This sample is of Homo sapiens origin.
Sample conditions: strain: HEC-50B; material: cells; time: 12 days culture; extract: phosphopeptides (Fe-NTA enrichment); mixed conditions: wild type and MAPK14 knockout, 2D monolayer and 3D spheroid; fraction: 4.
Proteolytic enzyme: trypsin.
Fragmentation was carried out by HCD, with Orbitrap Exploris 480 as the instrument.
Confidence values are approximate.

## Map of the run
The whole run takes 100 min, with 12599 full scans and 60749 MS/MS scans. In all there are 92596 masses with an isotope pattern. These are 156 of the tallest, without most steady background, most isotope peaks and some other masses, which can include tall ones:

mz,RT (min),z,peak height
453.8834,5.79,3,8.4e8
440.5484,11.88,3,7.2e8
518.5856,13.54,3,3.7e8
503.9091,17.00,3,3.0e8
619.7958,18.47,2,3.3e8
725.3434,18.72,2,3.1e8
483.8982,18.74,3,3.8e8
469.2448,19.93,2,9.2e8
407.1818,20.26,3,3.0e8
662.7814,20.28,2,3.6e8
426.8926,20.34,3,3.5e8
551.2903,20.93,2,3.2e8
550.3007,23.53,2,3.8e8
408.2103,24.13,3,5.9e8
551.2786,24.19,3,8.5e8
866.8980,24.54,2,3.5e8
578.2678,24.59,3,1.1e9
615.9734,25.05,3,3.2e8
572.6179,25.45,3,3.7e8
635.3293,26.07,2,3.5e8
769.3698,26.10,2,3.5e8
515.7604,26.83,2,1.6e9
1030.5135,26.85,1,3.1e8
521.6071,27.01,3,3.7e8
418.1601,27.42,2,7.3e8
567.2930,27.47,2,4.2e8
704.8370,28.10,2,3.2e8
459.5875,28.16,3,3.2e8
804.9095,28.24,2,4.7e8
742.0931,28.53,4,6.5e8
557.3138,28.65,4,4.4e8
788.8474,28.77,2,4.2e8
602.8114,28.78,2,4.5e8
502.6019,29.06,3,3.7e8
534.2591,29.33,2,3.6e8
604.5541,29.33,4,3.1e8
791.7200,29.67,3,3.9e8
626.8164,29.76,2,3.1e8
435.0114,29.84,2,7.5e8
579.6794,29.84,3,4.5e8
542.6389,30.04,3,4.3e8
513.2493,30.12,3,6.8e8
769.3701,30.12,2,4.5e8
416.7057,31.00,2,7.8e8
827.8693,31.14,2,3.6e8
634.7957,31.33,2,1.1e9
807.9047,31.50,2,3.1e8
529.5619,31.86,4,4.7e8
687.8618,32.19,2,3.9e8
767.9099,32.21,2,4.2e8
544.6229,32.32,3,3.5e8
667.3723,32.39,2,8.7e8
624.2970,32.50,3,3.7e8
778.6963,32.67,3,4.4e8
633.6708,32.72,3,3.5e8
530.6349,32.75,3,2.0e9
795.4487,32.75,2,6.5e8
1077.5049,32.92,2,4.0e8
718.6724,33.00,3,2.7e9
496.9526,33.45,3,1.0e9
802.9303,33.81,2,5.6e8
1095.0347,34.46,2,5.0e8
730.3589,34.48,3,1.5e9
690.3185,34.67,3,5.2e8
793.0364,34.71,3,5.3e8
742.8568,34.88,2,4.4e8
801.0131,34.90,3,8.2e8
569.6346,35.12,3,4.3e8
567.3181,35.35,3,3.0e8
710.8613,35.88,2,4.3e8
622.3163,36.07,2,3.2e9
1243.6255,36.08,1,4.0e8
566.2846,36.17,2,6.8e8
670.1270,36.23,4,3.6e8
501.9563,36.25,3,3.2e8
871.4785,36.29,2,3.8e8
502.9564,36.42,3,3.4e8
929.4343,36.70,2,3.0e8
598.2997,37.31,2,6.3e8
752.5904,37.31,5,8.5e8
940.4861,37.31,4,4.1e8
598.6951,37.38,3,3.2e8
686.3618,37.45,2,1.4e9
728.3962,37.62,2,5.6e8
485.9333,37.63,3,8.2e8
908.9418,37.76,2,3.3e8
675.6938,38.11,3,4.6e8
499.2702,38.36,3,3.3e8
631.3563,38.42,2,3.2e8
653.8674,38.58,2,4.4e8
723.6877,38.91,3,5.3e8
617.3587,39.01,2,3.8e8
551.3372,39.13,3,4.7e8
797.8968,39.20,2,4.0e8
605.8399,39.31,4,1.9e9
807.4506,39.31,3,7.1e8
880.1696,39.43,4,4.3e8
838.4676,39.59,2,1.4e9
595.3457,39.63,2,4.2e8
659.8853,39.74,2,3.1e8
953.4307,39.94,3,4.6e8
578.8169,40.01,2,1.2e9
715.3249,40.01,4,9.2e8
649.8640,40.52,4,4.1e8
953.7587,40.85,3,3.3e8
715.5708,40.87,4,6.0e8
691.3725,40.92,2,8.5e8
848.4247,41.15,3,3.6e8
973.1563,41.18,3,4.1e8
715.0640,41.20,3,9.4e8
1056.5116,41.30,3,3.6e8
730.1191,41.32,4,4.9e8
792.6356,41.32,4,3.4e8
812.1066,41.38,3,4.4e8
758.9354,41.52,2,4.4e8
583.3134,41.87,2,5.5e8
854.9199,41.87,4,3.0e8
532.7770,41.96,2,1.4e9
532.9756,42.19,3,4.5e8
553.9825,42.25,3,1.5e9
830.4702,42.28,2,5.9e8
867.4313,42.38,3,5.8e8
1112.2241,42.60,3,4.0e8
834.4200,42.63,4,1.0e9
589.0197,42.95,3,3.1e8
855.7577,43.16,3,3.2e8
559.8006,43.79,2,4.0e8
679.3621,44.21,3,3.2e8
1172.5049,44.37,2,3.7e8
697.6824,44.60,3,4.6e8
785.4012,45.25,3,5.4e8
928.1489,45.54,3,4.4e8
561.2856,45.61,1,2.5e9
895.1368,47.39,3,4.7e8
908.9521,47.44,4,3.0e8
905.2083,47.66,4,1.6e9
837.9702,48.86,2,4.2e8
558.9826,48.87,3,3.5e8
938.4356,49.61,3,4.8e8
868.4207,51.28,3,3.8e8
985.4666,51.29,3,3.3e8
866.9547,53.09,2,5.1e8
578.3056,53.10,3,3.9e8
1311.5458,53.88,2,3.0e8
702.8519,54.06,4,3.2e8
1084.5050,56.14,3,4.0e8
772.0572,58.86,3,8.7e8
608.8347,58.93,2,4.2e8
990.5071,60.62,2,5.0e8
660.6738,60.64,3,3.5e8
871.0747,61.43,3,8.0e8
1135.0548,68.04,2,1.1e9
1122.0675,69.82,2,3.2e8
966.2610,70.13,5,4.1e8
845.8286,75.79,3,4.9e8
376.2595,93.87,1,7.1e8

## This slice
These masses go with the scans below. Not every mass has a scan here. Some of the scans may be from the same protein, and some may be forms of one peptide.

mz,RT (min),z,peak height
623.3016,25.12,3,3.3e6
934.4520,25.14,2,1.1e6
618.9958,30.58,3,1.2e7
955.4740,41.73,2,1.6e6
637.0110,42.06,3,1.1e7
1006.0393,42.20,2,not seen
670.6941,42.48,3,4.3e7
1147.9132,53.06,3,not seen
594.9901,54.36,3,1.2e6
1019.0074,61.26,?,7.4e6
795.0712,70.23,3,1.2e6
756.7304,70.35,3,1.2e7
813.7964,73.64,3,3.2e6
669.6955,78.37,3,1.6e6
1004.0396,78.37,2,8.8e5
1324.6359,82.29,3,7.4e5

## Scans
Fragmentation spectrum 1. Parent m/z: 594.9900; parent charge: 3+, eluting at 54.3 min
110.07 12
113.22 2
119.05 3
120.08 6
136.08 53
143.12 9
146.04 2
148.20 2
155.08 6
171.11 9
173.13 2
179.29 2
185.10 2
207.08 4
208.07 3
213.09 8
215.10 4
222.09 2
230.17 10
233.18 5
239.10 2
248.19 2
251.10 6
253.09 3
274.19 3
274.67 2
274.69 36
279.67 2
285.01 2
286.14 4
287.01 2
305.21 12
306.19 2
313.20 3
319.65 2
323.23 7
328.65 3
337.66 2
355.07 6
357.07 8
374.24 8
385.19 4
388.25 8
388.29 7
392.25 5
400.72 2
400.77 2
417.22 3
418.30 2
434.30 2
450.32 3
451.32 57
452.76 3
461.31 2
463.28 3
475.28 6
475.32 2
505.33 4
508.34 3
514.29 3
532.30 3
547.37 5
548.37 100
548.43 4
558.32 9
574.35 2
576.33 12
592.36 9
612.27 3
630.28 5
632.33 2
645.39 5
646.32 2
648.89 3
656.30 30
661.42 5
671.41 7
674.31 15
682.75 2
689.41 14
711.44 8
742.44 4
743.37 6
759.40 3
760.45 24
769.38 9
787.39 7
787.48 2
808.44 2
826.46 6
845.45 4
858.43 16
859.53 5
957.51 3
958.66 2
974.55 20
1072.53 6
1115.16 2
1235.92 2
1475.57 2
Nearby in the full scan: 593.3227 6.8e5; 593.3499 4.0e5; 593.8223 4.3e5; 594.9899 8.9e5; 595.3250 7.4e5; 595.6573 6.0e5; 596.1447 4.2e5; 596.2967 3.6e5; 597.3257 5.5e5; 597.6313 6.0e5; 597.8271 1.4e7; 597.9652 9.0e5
Fragment annotation: 451.32 -> y1 +K[TMTpro], 548.37 -> y2 +P, 274.69 -> y2(2+), 711.44 -> y3 +Y, 826.46 -> y4 +D, 392.25 -> b1 +[TMTpro]-S, 674.31 -> b3 +T[Phospho]T, 787.39 -> b4 +L, 858.43 -> b5 +A, 957.51 -> b6 +V, 1072.53 -> b7 +D, 434.30 -> y1-NH3, 808.44 -> y4-H2O, 475.28 -> b2-H3PO4, 576.33 -> b3-H3PO4, 656.30 -> b3-H2O, 689.41 -> b4-H3PO4, 769.38 -> b4-H2O, 760.45 -> b5-H3PO4, 859.53 -> b6-H3PO4, 974.55 -> b7-H3PO4, 646.32 -> a3, 759.40 -> a4, 143.12 -> int AV-CO, 171.11 -> int AV, 215.10 -> int VD, 286.14 -> int AVD, 136.08 -> imm(Y), 305.21 -> cleaved tag
Sequence: [TMTpro]-ST[Phospho]TLAVDYPK[TMTpro] (confidence 85%) or [TMTpro]-S[Phospho]TTLAVDYPK[TMTpro] (confidence 10%)

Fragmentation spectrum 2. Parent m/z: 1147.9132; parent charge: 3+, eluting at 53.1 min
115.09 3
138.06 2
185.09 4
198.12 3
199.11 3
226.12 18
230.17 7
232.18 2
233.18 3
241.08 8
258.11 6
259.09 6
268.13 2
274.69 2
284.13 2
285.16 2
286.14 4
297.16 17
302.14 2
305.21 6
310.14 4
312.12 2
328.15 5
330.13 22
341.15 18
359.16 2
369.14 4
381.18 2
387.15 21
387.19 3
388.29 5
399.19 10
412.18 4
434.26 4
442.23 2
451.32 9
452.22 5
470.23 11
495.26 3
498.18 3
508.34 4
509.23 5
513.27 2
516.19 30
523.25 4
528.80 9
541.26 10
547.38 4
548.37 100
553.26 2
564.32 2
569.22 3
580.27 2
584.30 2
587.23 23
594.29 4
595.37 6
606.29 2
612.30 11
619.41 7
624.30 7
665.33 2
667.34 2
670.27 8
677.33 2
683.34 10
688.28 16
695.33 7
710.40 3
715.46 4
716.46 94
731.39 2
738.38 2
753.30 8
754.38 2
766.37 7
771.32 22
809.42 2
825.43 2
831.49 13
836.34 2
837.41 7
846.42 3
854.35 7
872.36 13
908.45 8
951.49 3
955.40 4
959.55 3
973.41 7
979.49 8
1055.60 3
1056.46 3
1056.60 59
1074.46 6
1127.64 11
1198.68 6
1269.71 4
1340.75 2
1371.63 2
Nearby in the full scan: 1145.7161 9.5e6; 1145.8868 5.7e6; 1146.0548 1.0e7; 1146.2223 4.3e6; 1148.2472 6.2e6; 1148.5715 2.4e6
Fragment annotation: 451.32 -> y1 +K[TMTpro], 548.37 -> y2 +P, 274.69 -> y2(2+), 619.41 -> y3 +A, 716.46 -> y4 +P, 831.49 -> y5 +D, 959.55 -> y6 +Q, 1056.60 -> y7 +P, 528.80 -> y7(2+), 1127.64 -> y8 +A, 564.32 -> y8(2+), 1198.68 -> y9 +A, 1269.71 -> y10 +A, 1340.75 -> y11 +A, 259.09 -> b2 +[Acetyl]-SE, 330.13 -> b3 +A, 387.15 -> b4 +G, 516.19 -> b5 +E, 587.23 -> b6 +A, 688.28 -> b7 +T, 241.08 -> b2-H2O, 312.12 -> b3-H2O, 369.14 -> b4-H2O, 498.18 -> b5-H2O, 569.22 -> b6-H2O, 670.27 -> b7-H2O, 771.32 -> b8-H2O, 872.36 -> b9-H2O, 973.41 -> b10-H2O, 1074.46 -> b11-H2O, 302.14 -> a3, 359.16 -> a4, 198.12 -> int PQ-CO, 199.11 -> int PT, 226.12 -> int PQ, 258.11 -> int EAG, 284.13 -> int DPA, 285.16 -> int AAAA, 297.16 -> int PQA, 310.14 -> int PTE-H2O, 328.15 -> int PTE, 341.15 -> int PQD, 381.18 -> int DPAP, 399.19 -> int APTE, 412.18 -> int APQD, 470.23 -> int PTEAA, 495.26 -> int PQAPT, 509.23 -> int PQDPA, 541.26 -> int PTEAAA, 606.29 -> int PQDPAP, 624.30 -> int PQAPTE, 305.21 -> cleaved tag
Sequence: [Acetyl]-SEAGEATTTTTTTLPQAPTEAAAAAPQDPAPK[TMTpro] (confidence 99%)

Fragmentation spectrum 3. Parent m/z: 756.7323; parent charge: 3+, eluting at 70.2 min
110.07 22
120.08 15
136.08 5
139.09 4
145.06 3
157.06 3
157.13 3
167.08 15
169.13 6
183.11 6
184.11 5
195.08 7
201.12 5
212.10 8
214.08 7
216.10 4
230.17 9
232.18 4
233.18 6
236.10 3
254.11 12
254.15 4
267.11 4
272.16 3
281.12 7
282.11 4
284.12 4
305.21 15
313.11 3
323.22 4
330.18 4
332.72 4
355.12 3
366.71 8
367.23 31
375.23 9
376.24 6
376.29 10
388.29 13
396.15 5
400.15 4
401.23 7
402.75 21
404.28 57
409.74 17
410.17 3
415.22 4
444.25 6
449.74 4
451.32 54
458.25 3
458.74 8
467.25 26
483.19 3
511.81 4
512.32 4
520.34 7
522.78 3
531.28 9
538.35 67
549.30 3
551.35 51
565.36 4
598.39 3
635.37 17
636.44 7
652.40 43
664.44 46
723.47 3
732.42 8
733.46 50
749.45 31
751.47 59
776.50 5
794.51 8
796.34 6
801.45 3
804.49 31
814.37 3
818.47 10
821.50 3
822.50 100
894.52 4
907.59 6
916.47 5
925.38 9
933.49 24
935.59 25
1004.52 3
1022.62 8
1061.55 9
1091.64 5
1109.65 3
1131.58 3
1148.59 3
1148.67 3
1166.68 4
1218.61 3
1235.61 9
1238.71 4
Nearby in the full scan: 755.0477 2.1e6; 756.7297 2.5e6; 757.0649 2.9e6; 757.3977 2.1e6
Fragment annotation: 451.32 -> y1 +K[TMTpro], 538.35 -> y2 +S, 652.40 -> y3 +N, 749.45 -> y4 +P, 375.23 -> y4(2+), 404.28 -> b1 +[TMTpro]-V, 551.35 -> b2 +F, 664.44 -> b3 +L, 751.47 -> b4 +S, 822.50 -> b5 +A, 935.59 -> b6 +I, 1022.62 -> b7 +S, 1109.65 -> b8 +S, 1166.68 -> b9 +G, 520.34 -> y2-H2O, 635.37 -> y3-NH3, 732.42 -> y4-NH3, 366.71 -> y4-NH3(2+), 818.47 -> y5-H3PO4, 409.74 -> y5-H3PO4(2+), 933.49 -> y6-H3PO4, 467.25 -> y6-H3PO4(2+), 1061.55 -> y8-H3PO4, 531.28 -> y8-H3PO4(2+), 1148.59 -> y9-H3PO4, 1235.61 -> y10-H3PO4, 733.46 -> b4-H2O, 804.49 -> b5-H2O, 1091.64 -> b8-H2O, 1148.67 -> b9-H2O, 376.29 -> a1, 636.44 -> a3, 723.47 -> a4, 794.51 -> a5, 907.59 -> a6, 145.06 -> int SG, 183.11 -> int LS-H2O, 184.11 -> int PN-CO, 201.12 -> int LS, 212.10 -> int PN, 216.10 -> int SGA, 254.15 -> int LSA-H2O, 272.16 -> int LSA, 120.08 -> imm(F), 305.21 -> cleaved tag
Sequence: [TMTpro]-VFLSAISSGADS[Phospho]PNSK[TMTpro] (confidence 99%)

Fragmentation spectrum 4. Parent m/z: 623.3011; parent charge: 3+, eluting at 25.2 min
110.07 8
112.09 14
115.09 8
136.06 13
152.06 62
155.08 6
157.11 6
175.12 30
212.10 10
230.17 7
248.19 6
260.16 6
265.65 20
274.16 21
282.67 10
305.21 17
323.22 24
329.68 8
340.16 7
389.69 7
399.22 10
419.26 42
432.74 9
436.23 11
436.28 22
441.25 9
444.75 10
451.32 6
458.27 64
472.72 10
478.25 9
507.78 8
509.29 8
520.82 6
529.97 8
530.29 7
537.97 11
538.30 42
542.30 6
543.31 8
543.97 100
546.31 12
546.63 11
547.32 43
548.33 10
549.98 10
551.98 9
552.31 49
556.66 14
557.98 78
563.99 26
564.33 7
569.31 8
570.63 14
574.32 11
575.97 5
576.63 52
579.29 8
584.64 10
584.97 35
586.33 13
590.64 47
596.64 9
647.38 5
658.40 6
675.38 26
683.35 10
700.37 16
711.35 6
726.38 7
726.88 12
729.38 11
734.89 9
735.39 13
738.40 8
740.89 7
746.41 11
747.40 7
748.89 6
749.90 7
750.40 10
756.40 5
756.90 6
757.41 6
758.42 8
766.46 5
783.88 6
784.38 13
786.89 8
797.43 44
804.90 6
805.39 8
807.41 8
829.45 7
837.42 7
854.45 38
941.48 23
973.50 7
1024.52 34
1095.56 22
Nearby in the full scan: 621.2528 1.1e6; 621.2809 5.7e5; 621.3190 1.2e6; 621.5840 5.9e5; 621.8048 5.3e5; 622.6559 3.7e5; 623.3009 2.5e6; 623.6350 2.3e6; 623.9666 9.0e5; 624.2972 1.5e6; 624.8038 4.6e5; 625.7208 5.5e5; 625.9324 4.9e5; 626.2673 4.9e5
Fragment annotation: 175.12 -> y1 +R, 458.27 -> y4 +PSV, 586.33 -> y5 +Q, 700.37 -> y6 +N, 797.43 -> y7 +P, 399.22 -> y7(2+), 854.45 -> y8 +G, 941.48 -> y9 +S, 419.26 -> b1 +[TMTpro]-N, 547.32 -> b2 +Q, 675.38 -> b3 +Q, 746.41 -> b4 +A, 157.11 -> y1-H2O, 569.31 -> y5-NH3, 683.35 -> y6-NH3, 837.42 -> y8-NH3, 1024.52 -> y10-H3PO4, 1095.56 -> y11-H3PO4, 530.29 -> b2-NH3, 729.38 -> b4-NH3, 829.45 -> b5-H3PO4, 973.50 -> b7-H3PO4, 647.38 -> a3, 590.64 -> p-H3PO4(3+), 340.16 -> int PNQ, 112.09 -> imm(R-NH3), 305.21 -> cleaved tag
Sequence: [TMTpro]-NQQAT[Phospho]SGPNQPSVR (confidence 95%)

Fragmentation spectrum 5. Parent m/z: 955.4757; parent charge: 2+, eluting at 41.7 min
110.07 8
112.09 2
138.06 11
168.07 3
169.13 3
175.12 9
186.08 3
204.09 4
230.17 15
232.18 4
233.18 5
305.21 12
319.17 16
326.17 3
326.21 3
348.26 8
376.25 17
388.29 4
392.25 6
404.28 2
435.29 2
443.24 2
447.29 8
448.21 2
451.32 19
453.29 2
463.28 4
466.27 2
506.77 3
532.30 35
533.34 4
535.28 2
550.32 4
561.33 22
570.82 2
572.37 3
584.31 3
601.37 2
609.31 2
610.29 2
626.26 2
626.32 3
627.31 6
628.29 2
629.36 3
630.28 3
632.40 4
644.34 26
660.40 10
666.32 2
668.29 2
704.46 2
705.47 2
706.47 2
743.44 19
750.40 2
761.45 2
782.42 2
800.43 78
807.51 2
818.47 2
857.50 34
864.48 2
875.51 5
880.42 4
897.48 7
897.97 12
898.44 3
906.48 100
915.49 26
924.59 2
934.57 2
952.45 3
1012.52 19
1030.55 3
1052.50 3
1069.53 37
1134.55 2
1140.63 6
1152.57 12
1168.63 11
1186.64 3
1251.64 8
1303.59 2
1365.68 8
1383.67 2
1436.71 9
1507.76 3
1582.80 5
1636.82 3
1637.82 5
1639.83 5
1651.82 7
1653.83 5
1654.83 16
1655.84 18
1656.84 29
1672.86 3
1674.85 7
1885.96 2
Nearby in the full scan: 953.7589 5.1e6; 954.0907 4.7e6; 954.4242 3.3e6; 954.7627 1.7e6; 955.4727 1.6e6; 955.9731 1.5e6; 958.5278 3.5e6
Fragment annotation: 175.12 -> y1 +R, 319.17 -> y3 +GS, 448.21 -> y4 +E, 644.34 -> y6 +PV, 800.43 -> y8 +GV, 1069.53 -> y11 +GPD, 376.25 -> b1 +[TMTpro]-A, 447.29 -> b2 +A, 561.33 -> b3 +N, 660.40 -> b4 +V, 898.44 -> b6 +T[Phospho]G, 626.32 -> y6-H2O, 627.31 -> y6-NH3, 782.42 -> y8-H2O, 1052.50 -> y11-NH3, 1152.57 -> y12-H3PO4, 1251.64 -> y13-H3PO4, 1365.68 -> y14-H3PO4, 1436.71 -> y15-H3PO4, 743.44 -> b5-H3PO4, 1168.63 -> b10-H3PO4, 348.26 -> a1, 533.34 -> a3, 632.40 -> a4, 906.48 -> p-H3PO4(2+), 326.17 -> int PVE, 112.09 -> imm(R-NH3), 305.21 -> cleaved tag
Sequence: [TMTpro]-AANVT[Phospho]GPDGVPVEGSR (confidence 99%)

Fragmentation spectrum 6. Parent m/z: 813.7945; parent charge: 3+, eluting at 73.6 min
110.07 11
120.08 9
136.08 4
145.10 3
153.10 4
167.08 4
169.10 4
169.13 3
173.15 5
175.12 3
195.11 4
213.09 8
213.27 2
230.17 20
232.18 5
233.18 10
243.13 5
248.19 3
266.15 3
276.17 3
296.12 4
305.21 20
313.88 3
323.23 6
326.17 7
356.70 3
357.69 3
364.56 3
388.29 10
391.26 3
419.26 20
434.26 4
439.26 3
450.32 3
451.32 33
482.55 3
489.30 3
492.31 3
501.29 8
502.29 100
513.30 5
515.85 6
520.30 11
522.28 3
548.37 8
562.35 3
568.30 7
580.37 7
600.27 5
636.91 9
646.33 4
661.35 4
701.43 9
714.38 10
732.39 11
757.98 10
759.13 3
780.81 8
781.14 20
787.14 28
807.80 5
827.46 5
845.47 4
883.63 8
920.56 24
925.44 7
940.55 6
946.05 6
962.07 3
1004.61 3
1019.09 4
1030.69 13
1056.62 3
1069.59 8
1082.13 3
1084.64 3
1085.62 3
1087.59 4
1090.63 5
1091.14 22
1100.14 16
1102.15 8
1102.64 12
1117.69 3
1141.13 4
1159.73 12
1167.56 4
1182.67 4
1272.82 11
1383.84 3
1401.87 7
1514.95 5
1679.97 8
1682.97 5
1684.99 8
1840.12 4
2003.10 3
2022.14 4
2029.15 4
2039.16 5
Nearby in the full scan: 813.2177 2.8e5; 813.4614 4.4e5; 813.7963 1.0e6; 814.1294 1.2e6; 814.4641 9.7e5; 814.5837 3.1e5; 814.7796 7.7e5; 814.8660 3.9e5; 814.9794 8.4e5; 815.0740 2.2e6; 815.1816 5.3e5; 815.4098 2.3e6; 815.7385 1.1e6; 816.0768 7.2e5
Fragment annotation: 451.32 -> y1 +K[TMTpro], 883.63 -> y2 +K[TMTpro], 1030.69 -> y3 +F, 515.85 -> y3(2+), 1159.73 -> y4 +E, 580.37 -> y4(2+), 1272.82 -> y5 +I, 636.91 -> y5(2+), 1401.87 -> y6 +E, 701.43 -> y6(2+), 1514.95 -> y7 +L, 757.98 -> y7(2+), 1840.12 -> y10 +PDI, 920.56 -> y10(2+), 419.26 -> b1 +[TMTpro]-N, 600.27 -> b2 +T[Phospho], 925.44 -> b5 +PDI, 1167.56 -> b7 +LE, 2003.10 -> y11-H2O, 962.07 -> y11-H3PO4(2+), 502.29 -> b2-H3PO4, 714.38 -> b4-H3PO4, 827.46 -> b5-H3PO4, 940.55 -> b6-H3PO4, 1069.59 -> b7-H3PO4, 1182.67 -> b8-H3PO4, 946.05 -> b11-H3PO4(2+), 391.26 -> a1, 781.14 -> p-H3PO4(3+), 807.80 -> p-H2O(3+), 213.09 -> int PD, 243.13 -> int LE, 326.17 -> int PDI, 568.30 -> int PDILE, 120.08 -> imm(F), 305.21 -> cleaved tag
Sequence: [TMTpro]-NT[Phospho]PDILEIEFK[TMTpro]K[TMTpro] (confidence 99%)

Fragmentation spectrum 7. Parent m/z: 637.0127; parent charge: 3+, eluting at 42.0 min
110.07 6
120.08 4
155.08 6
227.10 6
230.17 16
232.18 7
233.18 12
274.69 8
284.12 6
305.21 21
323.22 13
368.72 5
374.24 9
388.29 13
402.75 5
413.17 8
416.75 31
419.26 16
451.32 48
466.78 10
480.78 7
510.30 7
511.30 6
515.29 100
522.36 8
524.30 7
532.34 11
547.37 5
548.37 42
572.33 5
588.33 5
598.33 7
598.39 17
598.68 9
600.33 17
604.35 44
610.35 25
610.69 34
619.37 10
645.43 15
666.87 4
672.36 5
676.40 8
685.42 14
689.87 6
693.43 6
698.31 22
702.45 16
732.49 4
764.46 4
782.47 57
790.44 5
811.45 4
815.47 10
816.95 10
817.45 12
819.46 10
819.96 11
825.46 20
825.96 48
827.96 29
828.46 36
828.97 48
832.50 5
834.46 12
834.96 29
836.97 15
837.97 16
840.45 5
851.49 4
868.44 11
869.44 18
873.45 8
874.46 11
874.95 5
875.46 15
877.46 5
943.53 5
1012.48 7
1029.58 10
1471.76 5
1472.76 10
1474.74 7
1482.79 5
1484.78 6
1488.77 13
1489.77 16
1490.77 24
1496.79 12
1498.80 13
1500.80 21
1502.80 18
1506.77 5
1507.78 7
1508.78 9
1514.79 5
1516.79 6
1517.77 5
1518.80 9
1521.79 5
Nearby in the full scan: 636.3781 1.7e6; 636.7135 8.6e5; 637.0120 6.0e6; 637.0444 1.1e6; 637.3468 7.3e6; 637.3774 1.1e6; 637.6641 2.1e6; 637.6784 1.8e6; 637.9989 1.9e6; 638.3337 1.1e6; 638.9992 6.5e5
Fragment annotation: 451.32 -> y1 +K[TMTpro], 598.39 -> y2 +F, 685.42 -> y3 +S, 782.47 -> y4 +P, 1490.77 -> y10, 419.26 -> b1 +[TMTpro]-N, 532.34 -> b2 +L, 619.37 -> b3 +S, 676.40 -> b4 +G, 832.50 -> b5 +R, 416.75 -> b5(2+), 480.78 -> b6(2+) +Q, 764.46 -> y4-H2O, 851.49 -> y5-H3PO4, 1472.76 -> y10-H2O, 815.47 -> b5-NH3, 943.53 -> b6-NH3, 1029.58 -> b7-H3PO4, 515.29 -> b7-H3PO4(2+), 604.35 -> p-H3PO4(3+), 120.08 -> imm(F), 305.21 -> cleaved tag
Sequence: [TMTpro]-NLSGRQS[Phospho]PSFK[TMTpro] (confidence 99%)

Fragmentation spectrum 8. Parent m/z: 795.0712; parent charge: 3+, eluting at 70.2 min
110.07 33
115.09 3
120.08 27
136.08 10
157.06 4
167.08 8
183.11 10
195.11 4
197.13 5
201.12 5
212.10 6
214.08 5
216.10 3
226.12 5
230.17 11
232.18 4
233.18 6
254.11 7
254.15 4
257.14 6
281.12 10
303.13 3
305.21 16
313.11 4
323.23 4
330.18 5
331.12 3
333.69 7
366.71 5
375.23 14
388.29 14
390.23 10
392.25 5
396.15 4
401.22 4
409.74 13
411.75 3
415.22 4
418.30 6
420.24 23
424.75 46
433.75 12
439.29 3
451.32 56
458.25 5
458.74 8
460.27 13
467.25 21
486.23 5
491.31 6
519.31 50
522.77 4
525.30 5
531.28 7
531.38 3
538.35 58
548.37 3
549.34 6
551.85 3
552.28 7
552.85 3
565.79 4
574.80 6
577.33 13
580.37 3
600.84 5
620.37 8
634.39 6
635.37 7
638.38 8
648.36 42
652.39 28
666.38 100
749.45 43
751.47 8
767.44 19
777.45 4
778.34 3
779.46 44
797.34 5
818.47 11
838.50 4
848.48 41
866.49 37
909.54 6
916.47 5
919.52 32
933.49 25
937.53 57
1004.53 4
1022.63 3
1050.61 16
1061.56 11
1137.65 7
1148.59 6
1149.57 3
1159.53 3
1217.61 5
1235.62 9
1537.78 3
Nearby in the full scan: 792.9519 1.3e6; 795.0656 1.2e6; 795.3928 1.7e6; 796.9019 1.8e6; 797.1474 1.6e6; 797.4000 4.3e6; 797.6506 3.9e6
Compared with scan 3, this peptide measures about 115.02 Da heavier. Recurring here: scan 3's y1, y2, y3, y4 and y4(2+). Shifted by that mass: scan 3's b1 to 519.31 (b2 here), b2 to 666.38 (b3 here), b3 to 779.46 (b4 here), b4 to 866.49 (b5 here), b5 to 937.53 (b6 here).
Fragment annotation: 451.32 -> y1 +K[TMTpro], 538.35 -> y2 +S, 652.39 -> y3 +N, 749.45 -> y4 +P, 375.23 -> y4(2+), 1159.53 -> y8, 420.24 -> b1 +[TMTpro]-D, 519.31 -> b2 +V, 666.38 -> b3 +F, 779.46 -> b4 +L, 866.49 -> b5 +S, 937.53 -> b6 +A, 1050.61 -> b7 +I, 1137.65 -> b8 +S, 634.39 -> y3-H2O, 635.37 -> y3-NH3, 366.71 -> y4-NH3(2+), 818.47 -> y5-H3PO4, 409.74 -> y5-H3PO4(2+), 933.49 -> y6-H3PO4, 467.25 -> y6-H3PO4(2+), 1004.53 -> y7-H3PO4, 1061.56 -> y8-H3PO4, 531.28 -> y8-H3PO4(2+), 1148.59 -> y9-H3PO4, 574.80 -> y9-H3PO4(2+), 1235.62 -> y10-H3PO4, 648.36 -> b3-H2O, 848.48 -> b5-H2O, 919.52 -> b6-H2O, 392.25 -> a1, 491.31 -> a2, 638.38 -> a3, 751.47 -> a4, 838.50 -> a5, 909.54 -> a6, 1022.63 -> a7, 183.11 -> int LS-H2O, 201.12 -> int LS, 212.10 -> int PN, 216.10 -> int SGA, 303.13 -> int SSGA, 331.12 -> int SGAD, 120.08 -> imm(F), 305.21 -> cleaved tag
Sequence: [TMTpro]-DVFLSAISSGADS[Phospho]PNSK[TMTpro] (confidence 99%)

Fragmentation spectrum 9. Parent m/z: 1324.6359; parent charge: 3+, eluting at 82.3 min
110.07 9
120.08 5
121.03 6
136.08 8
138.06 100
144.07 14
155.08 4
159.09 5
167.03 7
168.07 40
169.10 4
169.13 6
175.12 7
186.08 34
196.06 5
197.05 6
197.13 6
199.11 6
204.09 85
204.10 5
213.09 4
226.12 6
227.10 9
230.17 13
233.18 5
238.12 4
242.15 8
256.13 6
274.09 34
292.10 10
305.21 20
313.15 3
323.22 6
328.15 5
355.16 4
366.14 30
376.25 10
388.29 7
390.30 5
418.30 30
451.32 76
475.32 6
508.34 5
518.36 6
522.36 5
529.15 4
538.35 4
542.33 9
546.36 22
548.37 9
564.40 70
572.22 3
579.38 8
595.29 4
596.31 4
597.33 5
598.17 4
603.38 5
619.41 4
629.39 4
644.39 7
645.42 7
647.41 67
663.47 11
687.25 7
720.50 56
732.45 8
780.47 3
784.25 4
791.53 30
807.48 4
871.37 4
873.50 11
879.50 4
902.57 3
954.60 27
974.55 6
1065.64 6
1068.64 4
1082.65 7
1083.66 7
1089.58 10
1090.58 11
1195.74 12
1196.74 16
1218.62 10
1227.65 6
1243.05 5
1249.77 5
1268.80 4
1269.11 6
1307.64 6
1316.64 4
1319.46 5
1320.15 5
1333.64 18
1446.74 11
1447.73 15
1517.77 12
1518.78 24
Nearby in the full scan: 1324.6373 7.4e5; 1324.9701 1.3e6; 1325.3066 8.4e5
Fragment annotation: 451.32 -> y1 +K[TMTpro], 564.40 -> y2 +L, 663.47 -> y3 +V, 720.50 -> y4 +G, 791.53 -> y5 +A, 954.60 -> y6 +Y, 1082.65 -> y7 +Q, 1195.74 -> y8 +L, 1320.15 -> y21(2+), 418.30 -> b1 +[TMTpro]-L, 475.32 -> b2 +G, 546.36 -> b3 +A, 647.41 -> b4 +T, 873.50 -> b6 +PE, 974.55 -> b7 +T, 1089.58 -> b8 +D, 1218.62 -> b9 +E, 1333.64 -> b10 +D, 1446.74 -> b11 +L, 1517.77 -> b12 +A, 1065.64 -> y7-NH3, 629.39 -> b4-H2O, 390.30 -> a1, 518.36 -> a3, 619.41 -> a4, 199.11 -> int TP, 227.10 -> int PE, 242.15 -> int LQ, 328.15 -> int TPE, 572.22 -> int PETDE, 687.25 -> int PETDED, 136.08 -> imm(Y), 159.09 -> imm(W), 305.21 -> cleaved tag, 1083.66 -> y7 isotope, 1090.58 -> b8 isotope, 1196.74 -> y8 isotope
Sequence: [TMTpro]-LGATPETDEDLAWDSDNDS[Phospho]SSSVLQYAGVLK[TMTpro] (confidence 20%) or [TMTpro]-LGATPETDEDLAWDS[Phospho]DNDSSSSVLQYAGVLK[TMTpro] (confidence 20%) or [TMTpro]-LGATPETDEDLAWDSDNDSS[Phospho]SSVLQYAGVLK[TMTpro] (confidence 20%) or [TMTpro]-LGATPETDEDLAWDSDNDSSS[Phospho]SVLQYAGVLK[TMTpro] (confidence 20%)

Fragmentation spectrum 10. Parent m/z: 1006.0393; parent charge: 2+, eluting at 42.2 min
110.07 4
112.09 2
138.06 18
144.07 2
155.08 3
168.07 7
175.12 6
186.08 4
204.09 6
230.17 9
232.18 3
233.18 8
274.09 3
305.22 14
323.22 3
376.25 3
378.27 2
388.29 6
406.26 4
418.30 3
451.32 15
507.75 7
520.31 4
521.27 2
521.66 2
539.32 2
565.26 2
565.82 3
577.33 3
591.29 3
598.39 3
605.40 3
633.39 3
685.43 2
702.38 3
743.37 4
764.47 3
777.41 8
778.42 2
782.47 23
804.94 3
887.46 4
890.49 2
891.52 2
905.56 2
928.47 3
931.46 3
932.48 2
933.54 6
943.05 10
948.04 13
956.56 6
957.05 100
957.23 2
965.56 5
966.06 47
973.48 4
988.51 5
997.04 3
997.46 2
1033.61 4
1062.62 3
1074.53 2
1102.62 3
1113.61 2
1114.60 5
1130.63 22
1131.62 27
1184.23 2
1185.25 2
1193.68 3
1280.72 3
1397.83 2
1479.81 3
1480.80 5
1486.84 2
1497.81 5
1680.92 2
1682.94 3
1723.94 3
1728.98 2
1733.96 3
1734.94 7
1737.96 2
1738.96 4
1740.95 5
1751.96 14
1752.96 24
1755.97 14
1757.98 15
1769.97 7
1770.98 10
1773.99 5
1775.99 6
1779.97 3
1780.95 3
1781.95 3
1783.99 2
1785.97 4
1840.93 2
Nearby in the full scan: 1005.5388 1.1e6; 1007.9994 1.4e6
Fragment annotation: 451.32 -> y1 +K[TMTpro], 598.39 -> y2 +F, 782.47 -> y4 +PS, 406.26 -> b1 +[TMTpro]-T, 520.31 -> b2 +N, 633.39 -> b3 +L, 933.54 -> b6 +SGR, 764.47 -> y4-H2O, 931.46 -> y5-H2O, 1130.63 -> b8-H3PO4, 565.82 -> b8-H3PO4(2+), 378.27 -> a1, 605.40 -> a3, 956.56 -> p-H3PO4(2+), 112.09 -> imm(R-NH3), 305.22 -> cleaved tag, 957.05 -> p-H3PO4(2+) isotope, 1131.62 -> b8-H3PO4 isotope
Sequence: [TMTpro]-TNLSGRQS[Phospho]PSFK[TMTpro] as its M+1 isotope (confidence 95%)

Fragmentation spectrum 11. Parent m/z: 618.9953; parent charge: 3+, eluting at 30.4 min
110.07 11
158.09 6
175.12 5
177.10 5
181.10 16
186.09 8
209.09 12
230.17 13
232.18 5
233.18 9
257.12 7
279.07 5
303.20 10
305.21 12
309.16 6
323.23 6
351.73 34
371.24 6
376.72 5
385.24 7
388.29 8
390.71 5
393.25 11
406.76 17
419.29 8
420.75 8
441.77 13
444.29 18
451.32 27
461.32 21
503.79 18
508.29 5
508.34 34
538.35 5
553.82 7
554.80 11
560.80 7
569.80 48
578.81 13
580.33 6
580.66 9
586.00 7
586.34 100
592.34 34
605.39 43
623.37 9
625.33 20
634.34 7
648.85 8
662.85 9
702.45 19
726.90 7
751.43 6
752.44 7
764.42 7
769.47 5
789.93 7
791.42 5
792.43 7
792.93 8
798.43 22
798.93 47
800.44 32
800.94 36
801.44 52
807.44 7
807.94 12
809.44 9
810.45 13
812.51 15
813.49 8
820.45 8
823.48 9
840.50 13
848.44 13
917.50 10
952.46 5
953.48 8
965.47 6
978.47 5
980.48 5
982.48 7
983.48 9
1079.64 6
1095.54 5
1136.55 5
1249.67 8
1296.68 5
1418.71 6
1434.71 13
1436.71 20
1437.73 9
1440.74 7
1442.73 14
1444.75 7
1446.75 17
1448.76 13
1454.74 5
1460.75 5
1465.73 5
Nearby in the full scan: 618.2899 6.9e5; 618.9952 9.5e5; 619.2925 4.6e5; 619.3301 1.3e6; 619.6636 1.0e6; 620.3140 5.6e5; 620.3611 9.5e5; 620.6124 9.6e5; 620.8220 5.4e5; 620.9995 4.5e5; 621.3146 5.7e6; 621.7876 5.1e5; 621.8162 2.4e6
Fragment annotation: 451.32 -> y1 +K[TMTpro], 508.34 -> y2 +G, 623.37 -> y3 +D, 751.43 -> y4 +Q, 461.32 -> b1 +[TMTpro]-R, 769.47 -> b4 +PPN, 385.24 -> b4(2+), 840.50 -> b5 +A, 420.75 -> b5(2+), 820.45 -> y5-H3PO4, 917.50 -> y6-H3PO4, 1296.68 -> y10-H3PO4, 648.85 -> y10-H3PO4(2+), 752.44 -> b4-NH3, 376.72 -> b4-NH3(2+), 823.48 -> b5-NH3, 503.79 -> b7-H3PO4(2+), 1249.67 -> b9-H3PO4, 625.33 -> b9-H3PO4(2+), 812.51 -> a5, 586.34 -> p-H3PO4(3+), 309.16 -> int PPN, 305.21 -> cleaved tag
Sequence: [TMTpro]-RPPNAPS[Phospho]QDGK[TMTpro] (confidence 99%)

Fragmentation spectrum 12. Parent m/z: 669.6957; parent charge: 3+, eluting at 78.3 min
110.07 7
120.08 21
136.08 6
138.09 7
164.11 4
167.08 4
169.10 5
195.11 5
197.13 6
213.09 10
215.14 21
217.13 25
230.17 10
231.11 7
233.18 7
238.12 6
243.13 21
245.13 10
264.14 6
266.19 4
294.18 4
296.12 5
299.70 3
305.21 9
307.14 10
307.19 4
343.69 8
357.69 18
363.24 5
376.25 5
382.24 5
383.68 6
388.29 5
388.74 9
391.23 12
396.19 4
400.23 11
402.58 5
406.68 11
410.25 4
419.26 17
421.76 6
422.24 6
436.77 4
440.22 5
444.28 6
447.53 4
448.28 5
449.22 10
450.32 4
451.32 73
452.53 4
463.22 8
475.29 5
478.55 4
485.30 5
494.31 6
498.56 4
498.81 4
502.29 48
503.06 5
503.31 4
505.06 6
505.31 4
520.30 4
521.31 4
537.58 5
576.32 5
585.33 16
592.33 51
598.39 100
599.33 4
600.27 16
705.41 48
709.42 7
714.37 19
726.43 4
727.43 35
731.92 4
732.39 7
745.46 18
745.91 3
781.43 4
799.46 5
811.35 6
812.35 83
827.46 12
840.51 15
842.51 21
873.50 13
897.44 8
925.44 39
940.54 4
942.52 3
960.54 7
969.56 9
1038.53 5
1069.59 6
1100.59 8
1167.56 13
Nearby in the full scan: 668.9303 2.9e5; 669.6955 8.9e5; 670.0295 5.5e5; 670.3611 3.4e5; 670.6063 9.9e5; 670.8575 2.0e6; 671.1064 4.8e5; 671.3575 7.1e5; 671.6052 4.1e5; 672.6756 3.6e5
Relative to scan 6, the neutral mass is about 432.30 Da lighter. Recurring here: that scan's b1, b2, b5, b7 and y1. Moved by the same mass, divided by the ion's charge: that scan's y3 to 598.39 (y2 here), y3(2+) to 299.70 (y2(2+) here), y4 to 727.43 (y3 here), y5 to 840.51 (y4 here), y6 to 969.56 (y5 here).
Fragment annotation: 451.32 -> y1 +K[TMTpro], 598.39 -> y2 +F, 299.70 -> y2(2+), 727.43 -> y3 +E, 840.51 -> y4 +I, 969.56 -> y5 +E, 419.26 -> b1 +[TMTpro]-N, 600.27 -> b2 +T[Phospho], 812.35 -> b4 +PD, 925.44 -> b5 +I, 1038.53 -> b6 +L, 1167.56 -> b7 +E, 709.42 -> y3-H2O, 502.29 -> b2-H3PO4, 714.37 -> b4-H3PO4, 827.46 -> b5-H3PO4, 940.54 -> b6-H3PO4, 1069.59 -> b7-H3PO4, 897.44 -> a5, 213.09 -> int PD, 215.14 -> int LE-CO, 243.13 -> int LE, 120.08 -> imm(F), 305.21 -> cleaved tag
Sequence: [TMTpro]-NT[Phospho]PDILEIEFK[TMTpro] (confidence 99%)

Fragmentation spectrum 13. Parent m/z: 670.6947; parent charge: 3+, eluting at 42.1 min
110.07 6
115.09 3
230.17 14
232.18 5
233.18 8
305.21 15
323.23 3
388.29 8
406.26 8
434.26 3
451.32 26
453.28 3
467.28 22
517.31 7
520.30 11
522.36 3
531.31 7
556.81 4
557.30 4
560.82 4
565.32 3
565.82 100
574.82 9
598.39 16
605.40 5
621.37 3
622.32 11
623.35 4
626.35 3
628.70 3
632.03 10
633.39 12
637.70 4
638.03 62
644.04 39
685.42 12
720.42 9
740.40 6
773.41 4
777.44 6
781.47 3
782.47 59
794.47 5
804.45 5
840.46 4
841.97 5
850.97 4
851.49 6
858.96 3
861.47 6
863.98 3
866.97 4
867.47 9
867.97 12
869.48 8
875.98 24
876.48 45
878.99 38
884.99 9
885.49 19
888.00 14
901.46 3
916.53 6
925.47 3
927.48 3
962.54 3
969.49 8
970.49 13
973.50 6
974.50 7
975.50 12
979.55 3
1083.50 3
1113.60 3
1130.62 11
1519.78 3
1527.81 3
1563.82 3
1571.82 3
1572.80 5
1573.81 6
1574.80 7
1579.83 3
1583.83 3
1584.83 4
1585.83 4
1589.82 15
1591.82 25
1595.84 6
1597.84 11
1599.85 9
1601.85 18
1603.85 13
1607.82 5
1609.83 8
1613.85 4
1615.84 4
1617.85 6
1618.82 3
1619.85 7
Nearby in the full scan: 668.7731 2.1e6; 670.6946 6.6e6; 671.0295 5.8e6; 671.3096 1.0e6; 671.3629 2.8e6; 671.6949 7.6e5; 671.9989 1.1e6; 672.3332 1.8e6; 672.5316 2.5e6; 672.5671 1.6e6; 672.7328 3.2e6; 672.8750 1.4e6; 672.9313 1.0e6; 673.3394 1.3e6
Relative to scan 7, the neutral mass is about 101.05 Da heavier. Recurring here: that scan's y1, y2, y3 and y4. Shifted by that mass, divided by the ion's charge: that scan's b1 to 520.30 (b2 here), b2 to 633.39 (b3 here), b3 to 720.42 (b4 here), b4 to 777.44 (b5 here), b5(2+) to 467.28 (b6(2+) here).
Fragment annotation: 451.32 -> y1 +K[TMTpro], 598.39 -> y2 +F, 685.42 -> y3 +S, 782.47 -> y4 +P, 406.26 -> b1 +[TMTpro]-T, 520.30 -> b2 +N, 633.39 -> b3 +L, 720.42 -> b4 +S, 777.44 -> b5 +G, 467.28 -> b6(2+) +R, 531.31 -> b7(2+) +Q, 851.49 -> y5-H3PO4, 979.55 -> y6-H3PO4, 916.53 -> b6-NH3, 1130.62 -> b8-H3PO4, 565.82 -> b8-H3PO4(2+), 605.40 -> a3, 638.03 -> p-H3PO4(3+), 305.21 -> cleaved tag
Sequence: [TMTpro]-TNLSGRQS[Phospho]PSFK[TMTpro] (confidence 99%)

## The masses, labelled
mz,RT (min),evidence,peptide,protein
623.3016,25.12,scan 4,[TMTpro]-NQQAT[Phospho]SGPNQPSVR,YBX3
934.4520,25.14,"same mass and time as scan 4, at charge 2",[TMTpro]-NQQAT[Phospho]SGPNQPSVR,YBX3
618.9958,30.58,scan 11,[TMTpro]-RPPNAPS[Phospho]QDGK[TMTpro],YBX3
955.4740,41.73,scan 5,[TMTpro]-AANVT[Phospho]GPDGVPVEGSR,YBX3
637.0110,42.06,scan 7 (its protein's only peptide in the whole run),[TMTpro]-NLSGRQS[Phospho]PSFK[TMTpro],PPP4R3A (rests on one peptide)
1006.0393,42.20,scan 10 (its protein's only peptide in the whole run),[TMTpro]-TNLSGRQS[Phospho]PSFK[TMTpro] as its M+1 isotope,PPP4R3A (rests on one peptide)
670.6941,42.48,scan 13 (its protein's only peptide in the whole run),[TMTpro]-TNLSGRQS[Phospho]PSFK[TMTpro],PPP4R3A (rests on one peptide)
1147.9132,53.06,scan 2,[Acetyl]-SEAGEATTTTTTTLPQAPTEAAAAAPQDPAPK[TMTpro],YBX3
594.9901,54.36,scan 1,[TMTpro]-ST[Phospho]TLAVDYPK[TMTpro] (site uncertain),KDM2B
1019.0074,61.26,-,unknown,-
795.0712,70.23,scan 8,[TMTpro]-DVFLSAISSGADS[Phospho]PNSK[TMTpro],TDRD7
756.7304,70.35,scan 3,[TMTpro]-VFLSAISSGADS[Phospho]PNSK[TMTpro],TDRD7
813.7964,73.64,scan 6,[TMTpro]-NT[Phospho]PDILEIEFK[TMTpro]K[TMTpro],ASS1
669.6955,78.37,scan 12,[TMTpro]-NT[Phospho]PDILEIEFK[TMTpro],ASS1
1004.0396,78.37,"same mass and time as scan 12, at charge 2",[TMTpro]-NT[Phospho]PDILEIEFK[TMTpro],ASS1
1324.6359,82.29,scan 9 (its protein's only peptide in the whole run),[TMTpro]-LGATPETDEDLAWDSDNDS[Phospho]SSSVLQYAGVLK[TMTpro] (site uncertain),C19orf47 (rests on one peptide)

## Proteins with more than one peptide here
- Scans 2, 4, 5 and 11: 4 peptides of Y-box-binding protein 3 (YBX3, P16989). These scans cover residues 2-33, 154-169, 313-326 and 340-350 of its 372 residues.
- Scans 3 and 8: 2 peptides of Tudor domain-containing protein 7 (TDRD7, Q8NHU6). These scans cover residues 847-863 of its 1098 residues.
- Scans 6 and 12: 2 peptides of Argininosuccinate synthase (ASS1, P00966). These scans cover residues 218-229 of its 412 residues.
- Scans 7, 10 and 13: 2 peptides of Serine/threonine-protein phosphatase 4 regulatory subunit 3A (PPP4R3A, Q6IN85). These scans cover residues 734-745 of its 833 residues.